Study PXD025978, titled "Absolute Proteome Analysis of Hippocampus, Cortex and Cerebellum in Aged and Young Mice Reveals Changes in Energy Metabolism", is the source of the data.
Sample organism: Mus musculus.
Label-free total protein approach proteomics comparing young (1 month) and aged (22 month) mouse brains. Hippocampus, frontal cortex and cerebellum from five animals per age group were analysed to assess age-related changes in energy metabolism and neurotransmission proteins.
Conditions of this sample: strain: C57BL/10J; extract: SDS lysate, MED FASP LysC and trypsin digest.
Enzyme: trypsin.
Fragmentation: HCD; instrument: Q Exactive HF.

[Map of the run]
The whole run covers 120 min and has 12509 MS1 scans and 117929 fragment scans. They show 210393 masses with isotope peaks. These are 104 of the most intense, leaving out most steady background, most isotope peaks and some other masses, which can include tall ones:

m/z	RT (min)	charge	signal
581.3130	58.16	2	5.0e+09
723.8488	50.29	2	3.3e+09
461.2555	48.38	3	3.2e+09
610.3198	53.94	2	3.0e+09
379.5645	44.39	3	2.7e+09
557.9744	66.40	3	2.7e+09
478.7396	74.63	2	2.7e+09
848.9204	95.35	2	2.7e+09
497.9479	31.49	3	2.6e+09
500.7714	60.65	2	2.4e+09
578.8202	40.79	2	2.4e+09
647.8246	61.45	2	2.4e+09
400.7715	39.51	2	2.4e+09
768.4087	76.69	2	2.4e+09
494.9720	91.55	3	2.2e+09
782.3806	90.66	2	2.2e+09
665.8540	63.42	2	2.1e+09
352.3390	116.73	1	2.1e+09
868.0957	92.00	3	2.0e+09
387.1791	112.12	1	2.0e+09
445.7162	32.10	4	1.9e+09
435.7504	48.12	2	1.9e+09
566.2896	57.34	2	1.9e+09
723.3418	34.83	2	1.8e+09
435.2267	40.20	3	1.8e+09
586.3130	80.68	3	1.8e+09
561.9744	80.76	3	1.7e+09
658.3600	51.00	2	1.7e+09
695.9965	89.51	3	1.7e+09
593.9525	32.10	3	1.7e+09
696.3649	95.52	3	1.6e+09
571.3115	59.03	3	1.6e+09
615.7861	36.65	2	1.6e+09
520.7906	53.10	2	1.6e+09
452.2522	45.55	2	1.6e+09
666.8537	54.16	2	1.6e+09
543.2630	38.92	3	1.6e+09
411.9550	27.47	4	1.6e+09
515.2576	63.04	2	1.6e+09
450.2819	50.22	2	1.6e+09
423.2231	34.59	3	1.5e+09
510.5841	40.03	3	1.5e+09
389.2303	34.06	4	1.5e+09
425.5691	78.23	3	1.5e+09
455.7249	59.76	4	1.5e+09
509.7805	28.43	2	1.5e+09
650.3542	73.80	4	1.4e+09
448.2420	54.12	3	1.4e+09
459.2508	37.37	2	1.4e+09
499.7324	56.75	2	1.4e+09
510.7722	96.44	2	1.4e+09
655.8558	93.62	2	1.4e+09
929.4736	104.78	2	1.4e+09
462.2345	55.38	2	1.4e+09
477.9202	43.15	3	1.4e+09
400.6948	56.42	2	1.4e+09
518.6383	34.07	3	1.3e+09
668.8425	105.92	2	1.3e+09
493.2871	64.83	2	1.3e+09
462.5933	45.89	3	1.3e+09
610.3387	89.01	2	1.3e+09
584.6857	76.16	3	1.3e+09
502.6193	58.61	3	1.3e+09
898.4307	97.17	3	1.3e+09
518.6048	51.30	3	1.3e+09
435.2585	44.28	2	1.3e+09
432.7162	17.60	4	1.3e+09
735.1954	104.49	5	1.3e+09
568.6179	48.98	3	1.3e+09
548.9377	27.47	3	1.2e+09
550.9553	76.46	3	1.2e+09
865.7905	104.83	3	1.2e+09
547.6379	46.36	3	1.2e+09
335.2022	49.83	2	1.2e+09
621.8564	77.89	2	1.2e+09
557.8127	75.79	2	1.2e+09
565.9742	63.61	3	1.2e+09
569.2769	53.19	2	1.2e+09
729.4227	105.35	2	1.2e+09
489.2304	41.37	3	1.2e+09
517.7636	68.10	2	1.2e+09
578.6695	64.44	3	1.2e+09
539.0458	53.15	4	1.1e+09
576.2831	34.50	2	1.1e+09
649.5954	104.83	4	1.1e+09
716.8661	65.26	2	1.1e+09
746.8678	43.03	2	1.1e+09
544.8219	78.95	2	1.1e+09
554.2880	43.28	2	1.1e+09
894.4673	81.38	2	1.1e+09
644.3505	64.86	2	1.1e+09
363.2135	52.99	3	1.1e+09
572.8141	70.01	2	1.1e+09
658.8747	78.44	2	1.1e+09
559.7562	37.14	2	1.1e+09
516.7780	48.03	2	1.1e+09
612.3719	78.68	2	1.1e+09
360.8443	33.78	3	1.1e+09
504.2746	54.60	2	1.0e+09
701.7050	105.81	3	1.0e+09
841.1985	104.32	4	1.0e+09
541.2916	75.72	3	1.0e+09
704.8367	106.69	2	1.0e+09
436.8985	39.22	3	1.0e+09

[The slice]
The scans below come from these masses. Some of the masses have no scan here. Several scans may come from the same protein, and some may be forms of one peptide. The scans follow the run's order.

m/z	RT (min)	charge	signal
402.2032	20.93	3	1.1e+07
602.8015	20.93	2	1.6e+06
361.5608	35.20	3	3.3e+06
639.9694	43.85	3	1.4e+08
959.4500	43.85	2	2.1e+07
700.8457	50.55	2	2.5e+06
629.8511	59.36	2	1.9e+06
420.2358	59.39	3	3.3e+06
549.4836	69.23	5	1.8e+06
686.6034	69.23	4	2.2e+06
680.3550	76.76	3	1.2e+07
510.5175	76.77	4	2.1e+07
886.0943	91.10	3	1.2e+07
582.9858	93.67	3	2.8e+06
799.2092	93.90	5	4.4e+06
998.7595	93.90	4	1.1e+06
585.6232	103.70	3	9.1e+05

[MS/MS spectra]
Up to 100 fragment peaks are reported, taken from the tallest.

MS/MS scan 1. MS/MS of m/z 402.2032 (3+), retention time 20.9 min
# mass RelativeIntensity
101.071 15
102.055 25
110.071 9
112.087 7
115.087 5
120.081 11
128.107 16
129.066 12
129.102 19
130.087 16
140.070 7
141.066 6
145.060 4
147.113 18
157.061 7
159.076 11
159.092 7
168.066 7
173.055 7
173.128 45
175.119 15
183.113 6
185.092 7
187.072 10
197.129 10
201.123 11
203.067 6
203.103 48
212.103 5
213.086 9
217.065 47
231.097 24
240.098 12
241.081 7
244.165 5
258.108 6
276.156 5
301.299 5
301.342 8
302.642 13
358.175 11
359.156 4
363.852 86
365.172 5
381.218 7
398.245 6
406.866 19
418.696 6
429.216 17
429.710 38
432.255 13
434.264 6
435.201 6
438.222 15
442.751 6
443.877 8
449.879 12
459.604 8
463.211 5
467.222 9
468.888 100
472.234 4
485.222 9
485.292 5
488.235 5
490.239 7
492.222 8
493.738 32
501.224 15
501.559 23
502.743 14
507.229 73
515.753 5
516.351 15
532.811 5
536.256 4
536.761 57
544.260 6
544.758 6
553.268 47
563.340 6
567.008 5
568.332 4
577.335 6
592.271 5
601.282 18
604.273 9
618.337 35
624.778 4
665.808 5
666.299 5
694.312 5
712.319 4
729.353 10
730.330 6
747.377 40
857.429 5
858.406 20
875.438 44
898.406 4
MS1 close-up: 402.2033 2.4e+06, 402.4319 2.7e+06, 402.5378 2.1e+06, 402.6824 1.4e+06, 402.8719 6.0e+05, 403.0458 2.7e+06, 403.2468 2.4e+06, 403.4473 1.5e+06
Explained peaks: y8 2+ (553.268), a2 (173.128), y6 (875.438), y5 (747.377), y6-NH3 2+ (429.710), y4 (618.337), y7-H2O 2+ (493.738), immonium E (102.055), y6-NH3 (858.406), y1-H2O (129.102), y1 (147.113), y6-H2O 2+ (429.216), y1-NH3 (130.087), y6 2+ (438.222), immonium Q (101.071), y7 2+ (502.743), y3 (432.255), b2 (201.123), immonium R-NH3 (112.087), immonium W (159.092), y8-NH3 2+ (544.758), y8-H2O 2+ (544.260), b2-H2O (183.113), y2 (276.156), y6-H2O (857.429), int(TEQ) (359.156)
Candidate sequences:
* VTEQEWREK (confidence 0.99)
Protein: Clathrin light chain B (Cltb, Q6IRU5)

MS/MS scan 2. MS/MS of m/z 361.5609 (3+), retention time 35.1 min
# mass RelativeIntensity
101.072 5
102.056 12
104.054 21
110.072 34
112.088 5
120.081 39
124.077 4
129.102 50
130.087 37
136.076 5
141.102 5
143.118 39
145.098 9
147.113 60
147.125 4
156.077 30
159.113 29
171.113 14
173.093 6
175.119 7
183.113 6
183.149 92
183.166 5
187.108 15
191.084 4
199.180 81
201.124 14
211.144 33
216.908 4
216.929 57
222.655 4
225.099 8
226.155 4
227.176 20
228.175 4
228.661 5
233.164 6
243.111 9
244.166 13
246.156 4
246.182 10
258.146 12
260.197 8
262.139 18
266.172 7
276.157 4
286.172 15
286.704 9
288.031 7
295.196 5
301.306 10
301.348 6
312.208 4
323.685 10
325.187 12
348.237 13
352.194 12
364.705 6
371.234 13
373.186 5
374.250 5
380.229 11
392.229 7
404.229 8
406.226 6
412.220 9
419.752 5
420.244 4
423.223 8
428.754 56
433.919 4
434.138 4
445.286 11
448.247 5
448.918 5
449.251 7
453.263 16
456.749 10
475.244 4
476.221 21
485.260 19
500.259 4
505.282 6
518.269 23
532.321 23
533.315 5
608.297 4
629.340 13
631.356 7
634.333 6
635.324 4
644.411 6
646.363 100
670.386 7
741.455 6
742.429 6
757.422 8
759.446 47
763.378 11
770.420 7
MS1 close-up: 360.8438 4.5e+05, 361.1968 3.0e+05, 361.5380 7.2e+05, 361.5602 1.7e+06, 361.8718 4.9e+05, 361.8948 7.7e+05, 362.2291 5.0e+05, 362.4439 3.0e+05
Explained peaks: y6 (646.363), a2 (199.180), y1 (147.113), y8 2+ (428.754), y1-H2O (129.102), y7 (759.446), y1-NH3 (130.087), y5 (532.321), b2 (227.176), y8 3+ (286.172), y6-NH3 (629.340), int(PLN) (325.187), y7 2+ (380.229), y4 (445.286), y6 2+ (323.685), int(PLNS) (412.220), y3 (374.250), y8-H2O 2+ (419.752), immonium R-NH3 (112.088), y8-NH3 2+ (420.244)
Candidate sequences:
* ILPLNSAARK (confidence 0.99)
Protein: Transmembrane protein 150C (Tmem150c, Q8C8S3)

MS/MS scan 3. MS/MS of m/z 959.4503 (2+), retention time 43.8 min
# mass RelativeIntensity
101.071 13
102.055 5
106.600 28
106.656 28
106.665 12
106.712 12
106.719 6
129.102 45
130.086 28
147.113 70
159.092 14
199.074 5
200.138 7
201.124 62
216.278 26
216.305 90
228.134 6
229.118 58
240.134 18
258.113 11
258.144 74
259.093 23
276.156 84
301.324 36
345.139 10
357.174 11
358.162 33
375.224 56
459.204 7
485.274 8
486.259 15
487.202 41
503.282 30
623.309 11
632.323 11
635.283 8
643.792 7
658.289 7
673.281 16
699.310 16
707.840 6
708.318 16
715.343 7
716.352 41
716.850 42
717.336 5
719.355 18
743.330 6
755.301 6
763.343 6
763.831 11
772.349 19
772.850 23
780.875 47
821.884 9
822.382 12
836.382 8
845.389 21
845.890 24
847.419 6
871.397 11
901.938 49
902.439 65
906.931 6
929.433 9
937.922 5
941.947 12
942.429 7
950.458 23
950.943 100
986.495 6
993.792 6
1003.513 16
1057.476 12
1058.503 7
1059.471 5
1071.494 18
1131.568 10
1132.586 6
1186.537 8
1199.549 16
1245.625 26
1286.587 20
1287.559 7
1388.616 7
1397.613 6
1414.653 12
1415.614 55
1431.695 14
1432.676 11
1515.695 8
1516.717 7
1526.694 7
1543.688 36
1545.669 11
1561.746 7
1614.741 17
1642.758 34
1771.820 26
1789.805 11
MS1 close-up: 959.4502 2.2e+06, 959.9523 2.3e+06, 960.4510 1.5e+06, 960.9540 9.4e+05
Explained peaks: precursor-NH3 2+ (950.943), y2 (276.156), y2-H2O (258.144), y1 (147.113), y14 2+ M+1 (902.439), a2 (201.124), b2 (229.118), y3 (375.224), b11 (1415.614), y14 2+ (901.938), y12 2+ (780.875), y1-H2O (129.102), y11 2+ M+1 (716.850), b4 (487.202), y11 2+ (716.352), b12 (1543.688), b13 (1642.758), b3 (358.162), y4 (503.282), y1-NH3 (130.086), y10 (1245.625), b14 (1771.820), y13 2+ M+1 (845.890), b12 2+ M+1 (772.850), precursor-H2O 2+ (950.458), int(EE) (259.093), y13 2+ (845.389), b10 (1286.587), b12 2+ (772.349), b8 (1071.494), y6 (719.355), a13 (1614.741), b11-H2O 2+ (699.310), b11 2+ (708.318), b5 (673.281), b9 (1199.549), y8 (1003.513), y4-NH3 (486.259), immonium W (159.092), y11 (1431.695), immonium Q (101.071), b13 2+ M+1 (822.382), y11-NH3 (1414.653), y5 (632.323), y10 2+ (623.309), b12-NH3 2+ (763.831), int(QSE) (345.139), y9 (1131.568), b13 2+ (821.884), b10-NH3 2+ (635.283), y4-H2O (485.274), y13-H2O 2+ (836.382), b10 2+ (643.792), int(QV-CO) (200.138), b12-H2O 2+ (763.343), b11-H2O (1397.613), y11-NH3 2+ (707.840), int(QV) (228.134), y7 (847.419), y8-NH3 (986.495), immonium E (102.055)
Candidate sequences:
* DLEEWNQRQSEQVEK (confidence 0.99)
Protein: Clathrin light chain B (Cltb, Q6IRU5)

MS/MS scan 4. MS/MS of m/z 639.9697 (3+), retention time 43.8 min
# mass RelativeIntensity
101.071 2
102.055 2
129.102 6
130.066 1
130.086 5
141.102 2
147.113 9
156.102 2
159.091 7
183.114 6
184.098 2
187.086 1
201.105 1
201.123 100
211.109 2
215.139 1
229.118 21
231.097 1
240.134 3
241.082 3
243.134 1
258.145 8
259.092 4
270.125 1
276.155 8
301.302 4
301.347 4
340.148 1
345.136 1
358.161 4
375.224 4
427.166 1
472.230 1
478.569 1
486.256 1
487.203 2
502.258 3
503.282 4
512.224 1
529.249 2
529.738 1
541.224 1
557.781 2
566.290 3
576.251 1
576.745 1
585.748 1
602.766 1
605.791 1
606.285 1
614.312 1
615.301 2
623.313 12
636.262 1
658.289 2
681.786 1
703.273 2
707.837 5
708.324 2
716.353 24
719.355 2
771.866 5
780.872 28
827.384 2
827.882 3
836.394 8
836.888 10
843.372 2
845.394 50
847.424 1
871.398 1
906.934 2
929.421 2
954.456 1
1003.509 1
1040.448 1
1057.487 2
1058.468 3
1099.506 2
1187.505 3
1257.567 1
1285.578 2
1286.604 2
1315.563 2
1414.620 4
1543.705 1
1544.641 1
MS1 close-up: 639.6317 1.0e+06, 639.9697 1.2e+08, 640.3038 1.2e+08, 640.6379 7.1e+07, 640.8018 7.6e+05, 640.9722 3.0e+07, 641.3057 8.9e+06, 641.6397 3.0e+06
Same neutral mass as scan 3, at another charge and at about the same time. Shared peaks include that scan's y3, y4, y6, y8, y10 2+, y11 2+, y12 2+ and y13 2+.
Explained peaks: a2 (201.123), y13 2+ (845.394), y12 2+ (780.872), y11 2+ (716.353), b2 (229.118), y10 2+ (623.313), y13-NH3 2+ (836.888), y1 (147.113), y2-H2O (258.145), y13-H2O 2+ (836.394), y2 (276.155), immonium W (159.091), y1-H2O (129.102), y11-NH3 2+ (707.837), y12-H2O 2+ (771.866), y1-NH3 (130.086), y3 (375.224), y4 (503.282), b3 (358.161), int(EE) (259.092), int(EE-H2O) (241.082), y8 2+ (502.258), y9 2+ (566.290), immonium E (102.055), immonium Q (101.071), y9-NH3 2+ (557.781), y5-NH3 (615.301), y6 (719.355), b4 (487.203), b2-H2O (211.109), y5-H2O (614.312), b3-H2O (340.148), y8 (1003.509), y4-NH3 (486.256), int(EE-CO) (231.097), int(LE) (243.134), y2-NH3 2+ (130.066), int(LE-CO) (215.139)
Candidate sequences:
* DLEEWNQRQSEQVEK (confidence 0.99)
Protein: Clathrin light chain B (Cltb, Q6IRU5)

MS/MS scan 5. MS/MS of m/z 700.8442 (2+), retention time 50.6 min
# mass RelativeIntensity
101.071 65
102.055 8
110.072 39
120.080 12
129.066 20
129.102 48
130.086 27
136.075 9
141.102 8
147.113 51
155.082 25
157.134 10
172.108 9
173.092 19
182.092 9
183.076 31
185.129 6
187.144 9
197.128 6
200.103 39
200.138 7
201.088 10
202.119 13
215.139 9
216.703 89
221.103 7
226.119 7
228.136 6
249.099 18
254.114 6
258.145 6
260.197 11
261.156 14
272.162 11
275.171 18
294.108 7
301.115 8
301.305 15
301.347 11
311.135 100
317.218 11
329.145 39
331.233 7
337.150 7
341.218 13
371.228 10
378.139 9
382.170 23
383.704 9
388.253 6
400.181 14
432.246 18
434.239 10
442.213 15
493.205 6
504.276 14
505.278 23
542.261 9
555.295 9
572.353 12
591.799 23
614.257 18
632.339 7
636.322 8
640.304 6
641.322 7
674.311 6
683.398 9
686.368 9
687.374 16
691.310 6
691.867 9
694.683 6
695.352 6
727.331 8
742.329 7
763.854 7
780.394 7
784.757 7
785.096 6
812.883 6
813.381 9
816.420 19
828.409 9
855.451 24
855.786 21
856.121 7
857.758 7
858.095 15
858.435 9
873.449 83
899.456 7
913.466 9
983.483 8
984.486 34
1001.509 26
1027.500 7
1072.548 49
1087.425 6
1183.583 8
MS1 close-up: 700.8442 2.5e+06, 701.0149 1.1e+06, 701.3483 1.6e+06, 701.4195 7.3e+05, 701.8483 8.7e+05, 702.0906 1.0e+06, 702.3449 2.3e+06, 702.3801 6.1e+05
Explained peaks: b3-H2O (311.135), y9 (873.449), immonium Q (101.071), y1 (147.113), y11 (1072.548), y1-H2O (129.102), b3 (329.145), int(AQ) (200.103), y10-NH3 (984.486), b2-H2O (183.076), y1-NH3 (130.086), y10 (1001.509), y9-H2O (855.451), b4-H2O (382.170), y5 (505.278), y12-H2O 2+ (591.799), y8 (816.420), a2 (173.092), int(PVACA) (442.213), b4 (400.181), y2 (260.197), y4 (434.239), b2 (201.088), int(AI-CO) (157.134), int(PVACAI) (555.295), int(AQ-CO) (172.108), y13 2+ (636.322), y10-H2O (983.483), a1 (102.055), y12-NH3 (1183.583), int(QGD) (301.115), y3 (331.233), int(AI) (185.129), int(PV) (197.128)
Candidate sequences:
* EAQAQGDPVACAIK (confidence 0.99)
Protein: Ribosome quality control complex subunit NEMF (Nemf, Q8CCP0)

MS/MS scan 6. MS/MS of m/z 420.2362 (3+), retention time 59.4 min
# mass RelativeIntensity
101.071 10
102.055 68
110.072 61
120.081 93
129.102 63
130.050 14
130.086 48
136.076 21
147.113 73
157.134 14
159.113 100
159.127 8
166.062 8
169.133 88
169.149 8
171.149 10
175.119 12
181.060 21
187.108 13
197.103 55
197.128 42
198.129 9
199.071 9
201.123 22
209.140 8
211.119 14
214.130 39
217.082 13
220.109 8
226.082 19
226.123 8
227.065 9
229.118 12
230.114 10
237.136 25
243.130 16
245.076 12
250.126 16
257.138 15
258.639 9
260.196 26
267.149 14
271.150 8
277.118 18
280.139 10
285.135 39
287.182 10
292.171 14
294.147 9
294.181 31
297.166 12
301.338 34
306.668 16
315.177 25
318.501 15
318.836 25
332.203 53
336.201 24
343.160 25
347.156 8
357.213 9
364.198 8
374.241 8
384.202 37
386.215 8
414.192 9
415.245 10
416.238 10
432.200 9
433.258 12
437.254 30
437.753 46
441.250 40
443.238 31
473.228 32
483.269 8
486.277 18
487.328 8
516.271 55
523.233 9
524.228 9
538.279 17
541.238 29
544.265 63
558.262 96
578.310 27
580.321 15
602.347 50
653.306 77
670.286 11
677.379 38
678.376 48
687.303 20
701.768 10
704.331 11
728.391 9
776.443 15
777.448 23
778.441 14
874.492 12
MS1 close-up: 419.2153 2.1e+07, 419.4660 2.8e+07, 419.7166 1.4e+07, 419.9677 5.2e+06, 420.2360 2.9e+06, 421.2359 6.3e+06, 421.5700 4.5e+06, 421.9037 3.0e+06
Explained peaks: y1 (147.113), b5 (544.265), y1-H2O (129.102), a5 (516.271), y5 (602.347), y1-NH3 (130.086), b4 (473.228), b8 2+ (443.238), y2 (260.196), b2-NH3 (211.119), y3-NH3 (357.213), y4 (487.328), y3 (374.241)
Candidate sequences:
* ARMNALDLNLK (confidence 0.90)
Protein: Heme oxygenase 2 (Hmox2, O70252)

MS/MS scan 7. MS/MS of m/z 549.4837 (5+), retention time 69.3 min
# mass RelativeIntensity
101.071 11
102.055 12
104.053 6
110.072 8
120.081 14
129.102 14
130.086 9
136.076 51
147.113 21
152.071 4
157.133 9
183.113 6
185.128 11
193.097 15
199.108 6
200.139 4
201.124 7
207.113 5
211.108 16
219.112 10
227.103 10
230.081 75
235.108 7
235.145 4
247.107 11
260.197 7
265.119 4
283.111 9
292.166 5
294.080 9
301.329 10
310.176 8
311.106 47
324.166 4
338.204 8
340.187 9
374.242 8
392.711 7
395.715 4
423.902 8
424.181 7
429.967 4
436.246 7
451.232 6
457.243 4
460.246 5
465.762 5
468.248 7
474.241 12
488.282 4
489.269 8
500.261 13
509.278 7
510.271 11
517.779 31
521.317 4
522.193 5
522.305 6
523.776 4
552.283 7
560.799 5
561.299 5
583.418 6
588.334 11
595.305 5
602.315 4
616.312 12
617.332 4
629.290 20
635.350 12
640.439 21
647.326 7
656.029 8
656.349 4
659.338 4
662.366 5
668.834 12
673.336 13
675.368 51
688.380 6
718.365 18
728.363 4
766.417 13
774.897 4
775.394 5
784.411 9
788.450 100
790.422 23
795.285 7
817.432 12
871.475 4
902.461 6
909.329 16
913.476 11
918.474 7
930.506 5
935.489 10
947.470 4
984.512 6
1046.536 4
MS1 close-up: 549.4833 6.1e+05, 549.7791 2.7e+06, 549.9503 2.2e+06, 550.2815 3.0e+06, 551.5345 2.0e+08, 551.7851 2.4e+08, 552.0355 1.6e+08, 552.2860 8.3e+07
Explained peaks: immonium Y (136.076), y6 (718.365), b11 2+ (673.336), immonium E (102.055), y7 (817.432), b10 2+ (616.312), y11 2+ (635.350), b7 2+ (474.241), y4 (510.271), immonium Q (101.071), y8-NH3 (913.476), b6 (784.411), int(PEL) (340.187), y11 3+ (423.902), immonium H (110.072), y5 (647.326), b9 2+ (552.283), b6 2+ (392.711), y9 2+ (522.305), y8 (930.506), y8 2+ (465.762), y8-NH3 2+ (457.243), y5 2+ (324.166), a2 (235.145), b7 (947.470), b8 (1046.536), b8 2+ (523.776)
Candidate sequences:
* YVDRIHYVGQNEPELLVAHAYTR (confidence 0.99)
Protein: Heme oxygenase 2 (Hmox2, O70252)
Apparently also in the isolation window: YM[Oxidation]LSVDNLK, 2+, precursor 549.78. Ions: y1 (147.113), y2 (260.197), b2 (311.106), y3 (374.242), y4 (489.269), y5 (588.334), y6 (675.368), y7 (788.450), y8 (935.489)

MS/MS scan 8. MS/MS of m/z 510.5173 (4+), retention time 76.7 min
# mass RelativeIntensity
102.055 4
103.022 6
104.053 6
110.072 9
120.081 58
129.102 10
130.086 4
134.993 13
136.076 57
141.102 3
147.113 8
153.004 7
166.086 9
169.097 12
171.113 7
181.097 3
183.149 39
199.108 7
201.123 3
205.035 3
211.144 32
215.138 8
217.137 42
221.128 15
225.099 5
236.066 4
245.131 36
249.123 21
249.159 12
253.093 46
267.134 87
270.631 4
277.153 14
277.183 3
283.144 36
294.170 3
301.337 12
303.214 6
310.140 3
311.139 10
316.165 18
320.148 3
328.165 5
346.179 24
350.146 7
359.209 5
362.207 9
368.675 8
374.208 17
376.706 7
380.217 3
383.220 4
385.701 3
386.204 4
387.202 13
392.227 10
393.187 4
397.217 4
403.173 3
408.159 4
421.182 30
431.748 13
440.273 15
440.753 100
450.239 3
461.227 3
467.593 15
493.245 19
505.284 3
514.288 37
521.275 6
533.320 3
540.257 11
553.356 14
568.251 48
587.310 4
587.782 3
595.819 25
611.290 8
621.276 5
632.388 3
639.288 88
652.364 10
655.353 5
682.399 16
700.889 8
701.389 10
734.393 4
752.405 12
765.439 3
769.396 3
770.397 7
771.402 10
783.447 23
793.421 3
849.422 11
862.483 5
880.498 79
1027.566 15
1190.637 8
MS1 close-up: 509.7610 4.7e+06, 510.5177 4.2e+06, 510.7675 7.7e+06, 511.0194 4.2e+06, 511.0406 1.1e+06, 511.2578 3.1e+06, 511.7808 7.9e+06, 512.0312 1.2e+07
Explained peaks: y7 2+ (440.753), b6 (639.288), y7 (880.498), immonium F (120.081), immonium Y (136.076), b5 (568.251), b2 (253.093), int(PL-CO) (183.149), y8 2+ (514.288), int(PL) (211.144), b4 (421.182), y9 2+ (595.819), y6 (783.447), int(PAF) (316.165), int(PLY) (374.208), y5 (682.399), y8 (1027.566), y3 (440.273), y11 3+ (467.593), y4 (553.356), int(LY) (277.153), int(PAFA) (387.202), y7-H2O 2+ (431.748), int(LY-CO) (249.159), int(PA) (169.097), a5 (540.257), b8 (849.422), y10 2+ (652.364), y1-H2O (129.102), y6 2+ (392.227), y11 2+ M+1 (701.389), b6-H2O 2+ (311.139), immonium H (110.072), y11 2+ (700.889), y9 (1190.637), a6 (611.290), y1 (147.113), b7 2+ (368.675), int(PT) (199.108), int(PT-CO) (171.113), b3 (350.146), int(PLYF) (521.275), y2 (303.214), a2 (225.099), b6-H2O (621.276), y7-H2O (862.483), y1-NH3 (130.086), a4 (393.187), y9-NH3 2+ (587.310), int(PTELHR) (734.393), y6-H2O 2+ (383.220), immonium E (102.055), y8-H2O 2+ (505.284), y4 2+ (277.183), b6 2+ (320.148), y7 3+ (294.170), int(PA-CO) (141.102), int(PT-H2O) (181.097), b4-H2O (403.173), y6-H2O (765.439)
Candidate sequences:
* DHPAFAPLYFPTELHRK (confidence 0.99)
Protein: Heme oxygenase 2 (Hmox2, O70252)

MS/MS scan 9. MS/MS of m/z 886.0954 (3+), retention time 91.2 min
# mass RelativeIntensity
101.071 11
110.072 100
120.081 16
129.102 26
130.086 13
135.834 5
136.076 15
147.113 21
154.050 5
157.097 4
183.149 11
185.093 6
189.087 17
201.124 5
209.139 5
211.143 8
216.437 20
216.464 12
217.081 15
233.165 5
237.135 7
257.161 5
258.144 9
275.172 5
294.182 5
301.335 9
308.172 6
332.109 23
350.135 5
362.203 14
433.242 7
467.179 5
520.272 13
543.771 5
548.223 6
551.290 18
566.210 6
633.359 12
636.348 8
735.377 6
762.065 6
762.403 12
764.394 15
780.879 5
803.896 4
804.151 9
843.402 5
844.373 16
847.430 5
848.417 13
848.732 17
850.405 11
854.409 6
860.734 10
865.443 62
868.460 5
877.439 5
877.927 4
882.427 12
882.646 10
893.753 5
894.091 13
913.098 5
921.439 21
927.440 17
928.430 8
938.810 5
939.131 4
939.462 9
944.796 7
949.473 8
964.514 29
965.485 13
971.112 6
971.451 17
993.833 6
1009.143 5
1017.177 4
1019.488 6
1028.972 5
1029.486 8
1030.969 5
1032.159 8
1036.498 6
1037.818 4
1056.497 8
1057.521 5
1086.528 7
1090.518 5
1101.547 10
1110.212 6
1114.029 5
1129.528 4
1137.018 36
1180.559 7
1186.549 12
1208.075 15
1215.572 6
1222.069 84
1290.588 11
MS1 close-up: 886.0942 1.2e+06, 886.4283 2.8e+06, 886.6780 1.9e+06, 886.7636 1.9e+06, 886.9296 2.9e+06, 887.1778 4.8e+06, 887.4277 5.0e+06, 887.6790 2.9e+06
Explained peaks: immonium H (110.072), y1-H2O (129.102), y1 (147.113), immonium F (120.081), immonium Y (136.076), y1-NH3 (130.086), y7 (850.405), immonium Q (101.071), a2 (183.149), b2 (211.143), y8 (949.473), y9 (1086.528), y17 2+ (1036.498), b15 2+ (854.409), y10 (1215.572), y6 (735.377), y9 2+ (543.771), y2 (294.182), y19 2+ (1129.528)
Candidate sequences:
* LPSTGEGTQFYLFEHVDNAQQFK (confidence 0.90)
Protein: Heme oxygenase 2 (Hmox2, O70252)

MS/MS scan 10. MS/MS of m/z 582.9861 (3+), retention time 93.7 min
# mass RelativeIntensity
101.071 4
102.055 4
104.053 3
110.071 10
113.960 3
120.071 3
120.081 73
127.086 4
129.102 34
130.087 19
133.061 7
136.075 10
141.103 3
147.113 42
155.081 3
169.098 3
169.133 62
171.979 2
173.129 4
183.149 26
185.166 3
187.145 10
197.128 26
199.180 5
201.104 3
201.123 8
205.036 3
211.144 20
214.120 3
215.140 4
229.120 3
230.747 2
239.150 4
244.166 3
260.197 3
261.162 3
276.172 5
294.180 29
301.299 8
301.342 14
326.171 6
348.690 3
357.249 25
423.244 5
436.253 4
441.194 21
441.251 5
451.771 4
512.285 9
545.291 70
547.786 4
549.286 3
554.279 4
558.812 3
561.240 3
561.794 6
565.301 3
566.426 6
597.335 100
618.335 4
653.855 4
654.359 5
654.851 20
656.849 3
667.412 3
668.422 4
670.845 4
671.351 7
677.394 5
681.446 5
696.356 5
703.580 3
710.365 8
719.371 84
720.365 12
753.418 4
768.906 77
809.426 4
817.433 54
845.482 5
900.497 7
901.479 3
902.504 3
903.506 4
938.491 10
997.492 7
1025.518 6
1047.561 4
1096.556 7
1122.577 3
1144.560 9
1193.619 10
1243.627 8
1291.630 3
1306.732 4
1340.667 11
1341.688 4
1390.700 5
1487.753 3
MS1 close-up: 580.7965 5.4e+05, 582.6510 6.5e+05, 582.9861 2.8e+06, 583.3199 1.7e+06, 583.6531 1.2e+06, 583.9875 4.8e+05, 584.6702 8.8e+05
Explained peaks: y10 2+ (597.335), y12 2+ (719.371), y13 2+ (768.906), immonium F (120.081), y14 3+ (545.291), int(PV-CO) (169.133), y14 2+ (817.433), y1 (147.113), y1-H2O (129.102), y2 (294.180), int(PV) (197.128), a2 (183.149), b2 (211.144), y11 2+ (654.851), y1-NH3 (130.087), y8 (938.491), y4 (512.285), y12-H2O 2+ (710.365), int(LS) (201.123), int(PVE) (326.171), y3 (441.251), b12 2+ M+1 (654.359), y2-H2O (276.172), b12 2+ (653.855), b11 2+ (618.335), b5 (554.279), int(LS-CO) (173.129), immonium E (102.055), int(VE) (229.120)
Candidate sequences:
* LPVEDVRPLSEAFFK (confidence 0.99)
Protein: ATP-binding cassette sub-family A member 9 (Abca9, Q8K449)

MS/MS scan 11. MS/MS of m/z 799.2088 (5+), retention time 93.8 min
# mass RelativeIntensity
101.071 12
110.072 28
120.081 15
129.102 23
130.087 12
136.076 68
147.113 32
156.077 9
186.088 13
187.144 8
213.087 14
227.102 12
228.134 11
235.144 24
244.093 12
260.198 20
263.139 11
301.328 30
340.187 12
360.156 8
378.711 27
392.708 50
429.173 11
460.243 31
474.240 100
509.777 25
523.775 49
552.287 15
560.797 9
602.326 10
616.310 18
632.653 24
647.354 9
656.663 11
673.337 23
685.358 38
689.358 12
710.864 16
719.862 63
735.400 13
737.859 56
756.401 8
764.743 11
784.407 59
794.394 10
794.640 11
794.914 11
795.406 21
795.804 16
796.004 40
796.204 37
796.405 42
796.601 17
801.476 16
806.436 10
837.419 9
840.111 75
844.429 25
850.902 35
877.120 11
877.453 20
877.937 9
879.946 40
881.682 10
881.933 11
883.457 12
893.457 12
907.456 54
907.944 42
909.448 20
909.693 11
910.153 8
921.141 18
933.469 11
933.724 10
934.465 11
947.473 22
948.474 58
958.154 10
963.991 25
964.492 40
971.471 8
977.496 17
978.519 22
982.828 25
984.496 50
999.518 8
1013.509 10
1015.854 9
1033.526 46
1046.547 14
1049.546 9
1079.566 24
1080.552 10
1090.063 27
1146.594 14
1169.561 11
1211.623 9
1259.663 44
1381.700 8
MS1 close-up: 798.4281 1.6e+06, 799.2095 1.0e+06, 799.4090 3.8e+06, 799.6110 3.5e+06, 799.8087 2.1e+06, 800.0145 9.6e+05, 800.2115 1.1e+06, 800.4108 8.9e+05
Compared with scan 7, the neutral mass is about 1248.63 Da heavier. Shared peaks include scan 7's b6 2+, b7, b7 2+, b8, b8 2+, b9 2+, b10 2+ and b11 2+. Moved by the same mass, divided by the ion's charge: that scan's y5 2+ to 948.474 (y17 2+ here), y8 2+ to 1090.063 (y20 2+ here), y11 2+ to 1259.663 (y23 2+ here), y11 3+ to 840.111 (y23 3+ here).
Explained peaks: b7 2+ (474.240), y23 3+ (840.111), immonium Y (136.076), b6 (784.407), y17 2+ (948.474), b12 2+ (737.859), b15 2+ (907.456), b6 2+ (392.708), b8 2+ (523.775), y19 2+ (1033.526), y23 2+ (1259.663), precursor-NH3 5+ M+3 (796.405), y16 2+ (879.946), b16 2+ M+1 (964.492), precursor-NH3 5+ M+1 (796.004), precursor-NH3 5+ M+2 (796.204), b14 2+ (850.902), y1 (147.113), immonium H (110.072), y20 2+ (1090.063), b16 2+ (963.991), y15 2+ (844.429), y27 3+ (982.828), y17 3+ (632.653), a2 (235.144), y1-H2O (129.102), b11 2+ (673.337), b7 (947.473), y2 (260.198), y25 3+ (921.141), b10 2+ (616.310), y8 (801.476), precursor-NH3 5+ (795.804), b9 2+ (552.287), b8 (1046.547), int(GQ) (186.088), int(NE) (244.093), immonium Q (101.071), y1-NH3 (130.087), y19 3+ (689.358), int(EP) (227.102), int(PEL) (340.187), b2 (263.139), y21 3+ (764.743), int(GQNE) (429.173), int(QV) (228.134), b17 2+ (1013.509), b5 (647.354), y28 3+ (1015.854), b3-H2O (360.156)
Candidate sequences:
* YVDRIHYVGQNEPELLVAHAYTRYMGDLSGGQVLK (confidence 0.99)
Protein: Heme oxygenase 2 (Hmox2, O70252)

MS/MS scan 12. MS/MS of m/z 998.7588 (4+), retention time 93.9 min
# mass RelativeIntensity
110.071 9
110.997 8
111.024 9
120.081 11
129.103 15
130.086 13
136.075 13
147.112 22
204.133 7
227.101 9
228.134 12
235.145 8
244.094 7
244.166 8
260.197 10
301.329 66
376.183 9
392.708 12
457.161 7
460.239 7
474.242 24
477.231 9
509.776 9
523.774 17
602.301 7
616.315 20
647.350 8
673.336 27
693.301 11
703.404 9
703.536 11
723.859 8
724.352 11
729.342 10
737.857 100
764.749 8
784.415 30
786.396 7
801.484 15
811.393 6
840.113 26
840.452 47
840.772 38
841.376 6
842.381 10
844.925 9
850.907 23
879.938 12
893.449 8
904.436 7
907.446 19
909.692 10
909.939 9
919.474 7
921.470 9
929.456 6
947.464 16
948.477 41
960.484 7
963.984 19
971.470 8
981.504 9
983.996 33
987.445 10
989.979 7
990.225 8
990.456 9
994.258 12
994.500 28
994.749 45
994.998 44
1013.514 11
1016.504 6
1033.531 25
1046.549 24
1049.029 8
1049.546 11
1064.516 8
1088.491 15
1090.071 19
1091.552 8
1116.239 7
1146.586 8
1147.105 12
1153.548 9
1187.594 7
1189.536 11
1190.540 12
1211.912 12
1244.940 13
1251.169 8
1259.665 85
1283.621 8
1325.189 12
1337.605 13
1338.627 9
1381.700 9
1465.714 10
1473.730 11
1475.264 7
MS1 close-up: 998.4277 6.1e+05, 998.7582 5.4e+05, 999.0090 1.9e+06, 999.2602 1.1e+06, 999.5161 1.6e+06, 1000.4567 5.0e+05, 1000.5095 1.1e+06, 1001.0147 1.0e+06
Same neutral mass as scan 11, at another charge and at about the same time. The peaks in common include that scan's y8, y16 2+, y17 2+, y19 2+, y20 2+, y21 3+, y23 2+ and y23 3+.
Explained peaks: b12 2+ (737.857), y23 2+ (1259.665), y23 3+ M+1 (840.452), precursor-NH3 4+ M+1 (994.749), precursor-NH3 4+ M+2 (994.998), y17 2+ (948.477), y18 2+ (983.996), b6 (784.415), precursor-NH3 4+ (994.500), b11 2+ (673.336), y23 3+ (840.113), y19 2+ (1033.531), b8 (1046.549), b7 2+ (474.242), b14 2+ (850.907), y1 (147.112), b10 2+ (616.315), b16 2+ (963.984), y20 2+ (1090.071), b15 2+ (907.446), b8 2+ (523.774), b7 (947.464), y8 (801.484), y1-H2O (129.103), b33 3+ (1244.940), y1-NH3 (130.086), immonium Y (136.075), b6 2+ (392.708), y16 2+ (879.938), precursor-H2O 4+ (994.258), b32 3+ (1211.912), int(QV) (228.134), b17 2+ (1013.514), y27 2+ (1473.730), y2 (260.197), b12-NH3 2+ (729.342), b14-NH3 2+ (842.381), immonium H (110.071), int(EP) (227.101), a2 (235.145), b27 3+ (1064.516), b18 2+ (1049.029), y23-NH3 2+ (1251.169), y21 3+ (764.749), b5 (647.350), y4 2+ (244.166), int(NE) (244.094), a7 (919.474), b13 2+ (786.396), b7-H2O (929.456)
Candidate sequences:
* YVDRIHYVGQNEPELLVAHAYTRYMGDLSGGQVLK (confidence 0.99)
Protein: Heme oxygenase 2 (Hmox2, O70252)

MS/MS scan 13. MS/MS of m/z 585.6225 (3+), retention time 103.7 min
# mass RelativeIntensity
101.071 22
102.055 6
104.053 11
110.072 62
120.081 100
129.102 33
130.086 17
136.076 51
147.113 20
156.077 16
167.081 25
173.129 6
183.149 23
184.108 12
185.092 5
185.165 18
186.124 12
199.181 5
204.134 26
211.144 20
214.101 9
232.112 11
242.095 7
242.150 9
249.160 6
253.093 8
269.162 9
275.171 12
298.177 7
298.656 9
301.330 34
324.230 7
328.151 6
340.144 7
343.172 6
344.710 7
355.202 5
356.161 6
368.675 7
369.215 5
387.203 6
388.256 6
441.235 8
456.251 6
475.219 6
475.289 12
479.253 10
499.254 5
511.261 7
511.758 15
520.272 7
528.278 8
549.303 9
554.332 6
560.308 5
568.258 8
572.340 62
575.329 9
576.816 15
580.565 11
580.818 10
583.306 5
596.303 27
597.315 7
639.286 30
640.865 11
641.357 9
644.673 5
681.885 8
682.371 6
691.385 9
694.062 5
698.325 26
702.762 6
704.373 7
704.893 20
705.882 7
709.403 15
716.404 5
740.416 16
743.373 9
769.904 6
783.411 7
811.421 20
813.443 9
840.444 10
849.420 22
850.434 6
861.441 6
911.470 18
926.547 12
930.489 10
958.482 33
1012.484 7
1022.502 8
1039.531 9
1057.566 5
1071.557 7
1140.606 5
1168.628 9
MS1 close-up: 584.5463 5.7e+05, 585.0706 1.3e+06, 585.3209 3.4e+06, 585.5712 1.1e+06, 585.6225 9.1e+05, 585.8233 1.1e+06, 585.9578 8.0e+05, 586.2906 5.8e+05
Relative to scan 8, the neutral mass is about 284.19 Da lighter. The peaks in common include that scan's b2, b5, b6, b7 2+ and b8. Shifted by that mass, divided by the ion's charge: that scan's y3 to 156.077 (y1 here), y4 to 269.162 (y2 here), y6 to 499.254 (y4 here), y7 to 596.303 (y5 here), y7 2+ to 298.656 (y5 2+ here).
Explained peaks: immonium F (120.081), immonium H (110.072), immonium Y (136.076), b6 (639.286), y5 (596.303), b8 (849.420), y14-H2O 2+ (811.421), y1 (156.077), y5 2+ (298.656), y6 (743.373), y2 (269.162), b5 (568.258), b2 (253.093), int(PTEL) (441.235), b9 (1012.484), b7 2+ (368.675), int(PTE) (328.151), int(FPTE) (475.219), int(PAFA) (387.203), immonium E (102.055), y4 (499.254)
Candidate sequences:
* DHPAFAPLYFPTELH (confidence 0.99)
Protein: Heme oxygenase 2 (Hmox2, O70252)

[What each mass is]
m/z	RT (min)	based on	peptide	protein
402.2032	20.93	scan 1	VTEQEWREK	Cltb
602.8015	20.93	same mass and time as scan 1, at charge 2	VTEQEWREK	Cltb
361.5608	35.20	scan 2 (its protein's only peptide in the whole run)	ILPLNSAARK	Tmem150c (rests on one peptide)
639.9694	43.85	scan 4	DLEEWNQRQSEQVEK	Cltb
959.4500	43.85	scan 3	DLEEWNQRQSEQVEK	Cltb
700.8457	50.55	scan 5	EAQAQGDPVACAIK	Nemf
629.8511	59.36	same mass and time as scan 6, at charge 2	ARMNALDLNLK	Hmox2
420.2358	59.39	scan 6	ARMNALDLNLK	Hmox2
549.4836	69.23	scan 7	YVDRIHYVGQNEPELLVAHAYTR	Hmox2
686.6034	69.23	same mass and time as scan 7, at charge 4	YVDRIHYVGQNEPELLVAHAYTR	Hmox2
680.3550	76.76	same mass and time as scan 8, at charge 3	DHPAFAPLYFPTELHRK	Hmox2
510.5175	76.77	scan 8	DHPAFAPLYFPTELHRK	Hmox2
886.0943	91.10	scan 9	LPSTGEGTQFYLFEHVDNAQQFK	Hmox2
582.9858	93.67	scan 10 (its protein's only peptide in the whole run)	LPVEDVRPLSEAFFK	Abca9 (rests on one peptide)
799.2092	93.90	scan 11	YVDRIHYVGQNEPELLVAHAYTRYMGDLSGGQVLK	Hmox2
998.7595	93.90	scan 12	YVDRIHYVGQNEPELLVAHAYTRYMGDLSGGQVLK	Hmox2
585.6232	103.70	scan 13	DHPAFAPLYFPTELH	Hmox2

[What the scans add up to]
- Scans 1, 3 and 4: 2 peptides of Clathrin light chain B (Cltb, Q6IRU5). These scans cover residues 123-131 and 135-149 of its 229 residues.
- Scans 6, 7, 8, 9, 11, 12 and 13: 6 peptides of Heme oxygenase 2 (Hmox2, O70252). These scans cover residues 89-105, 133-167, 176-198 and 203-213 of its 315 residues.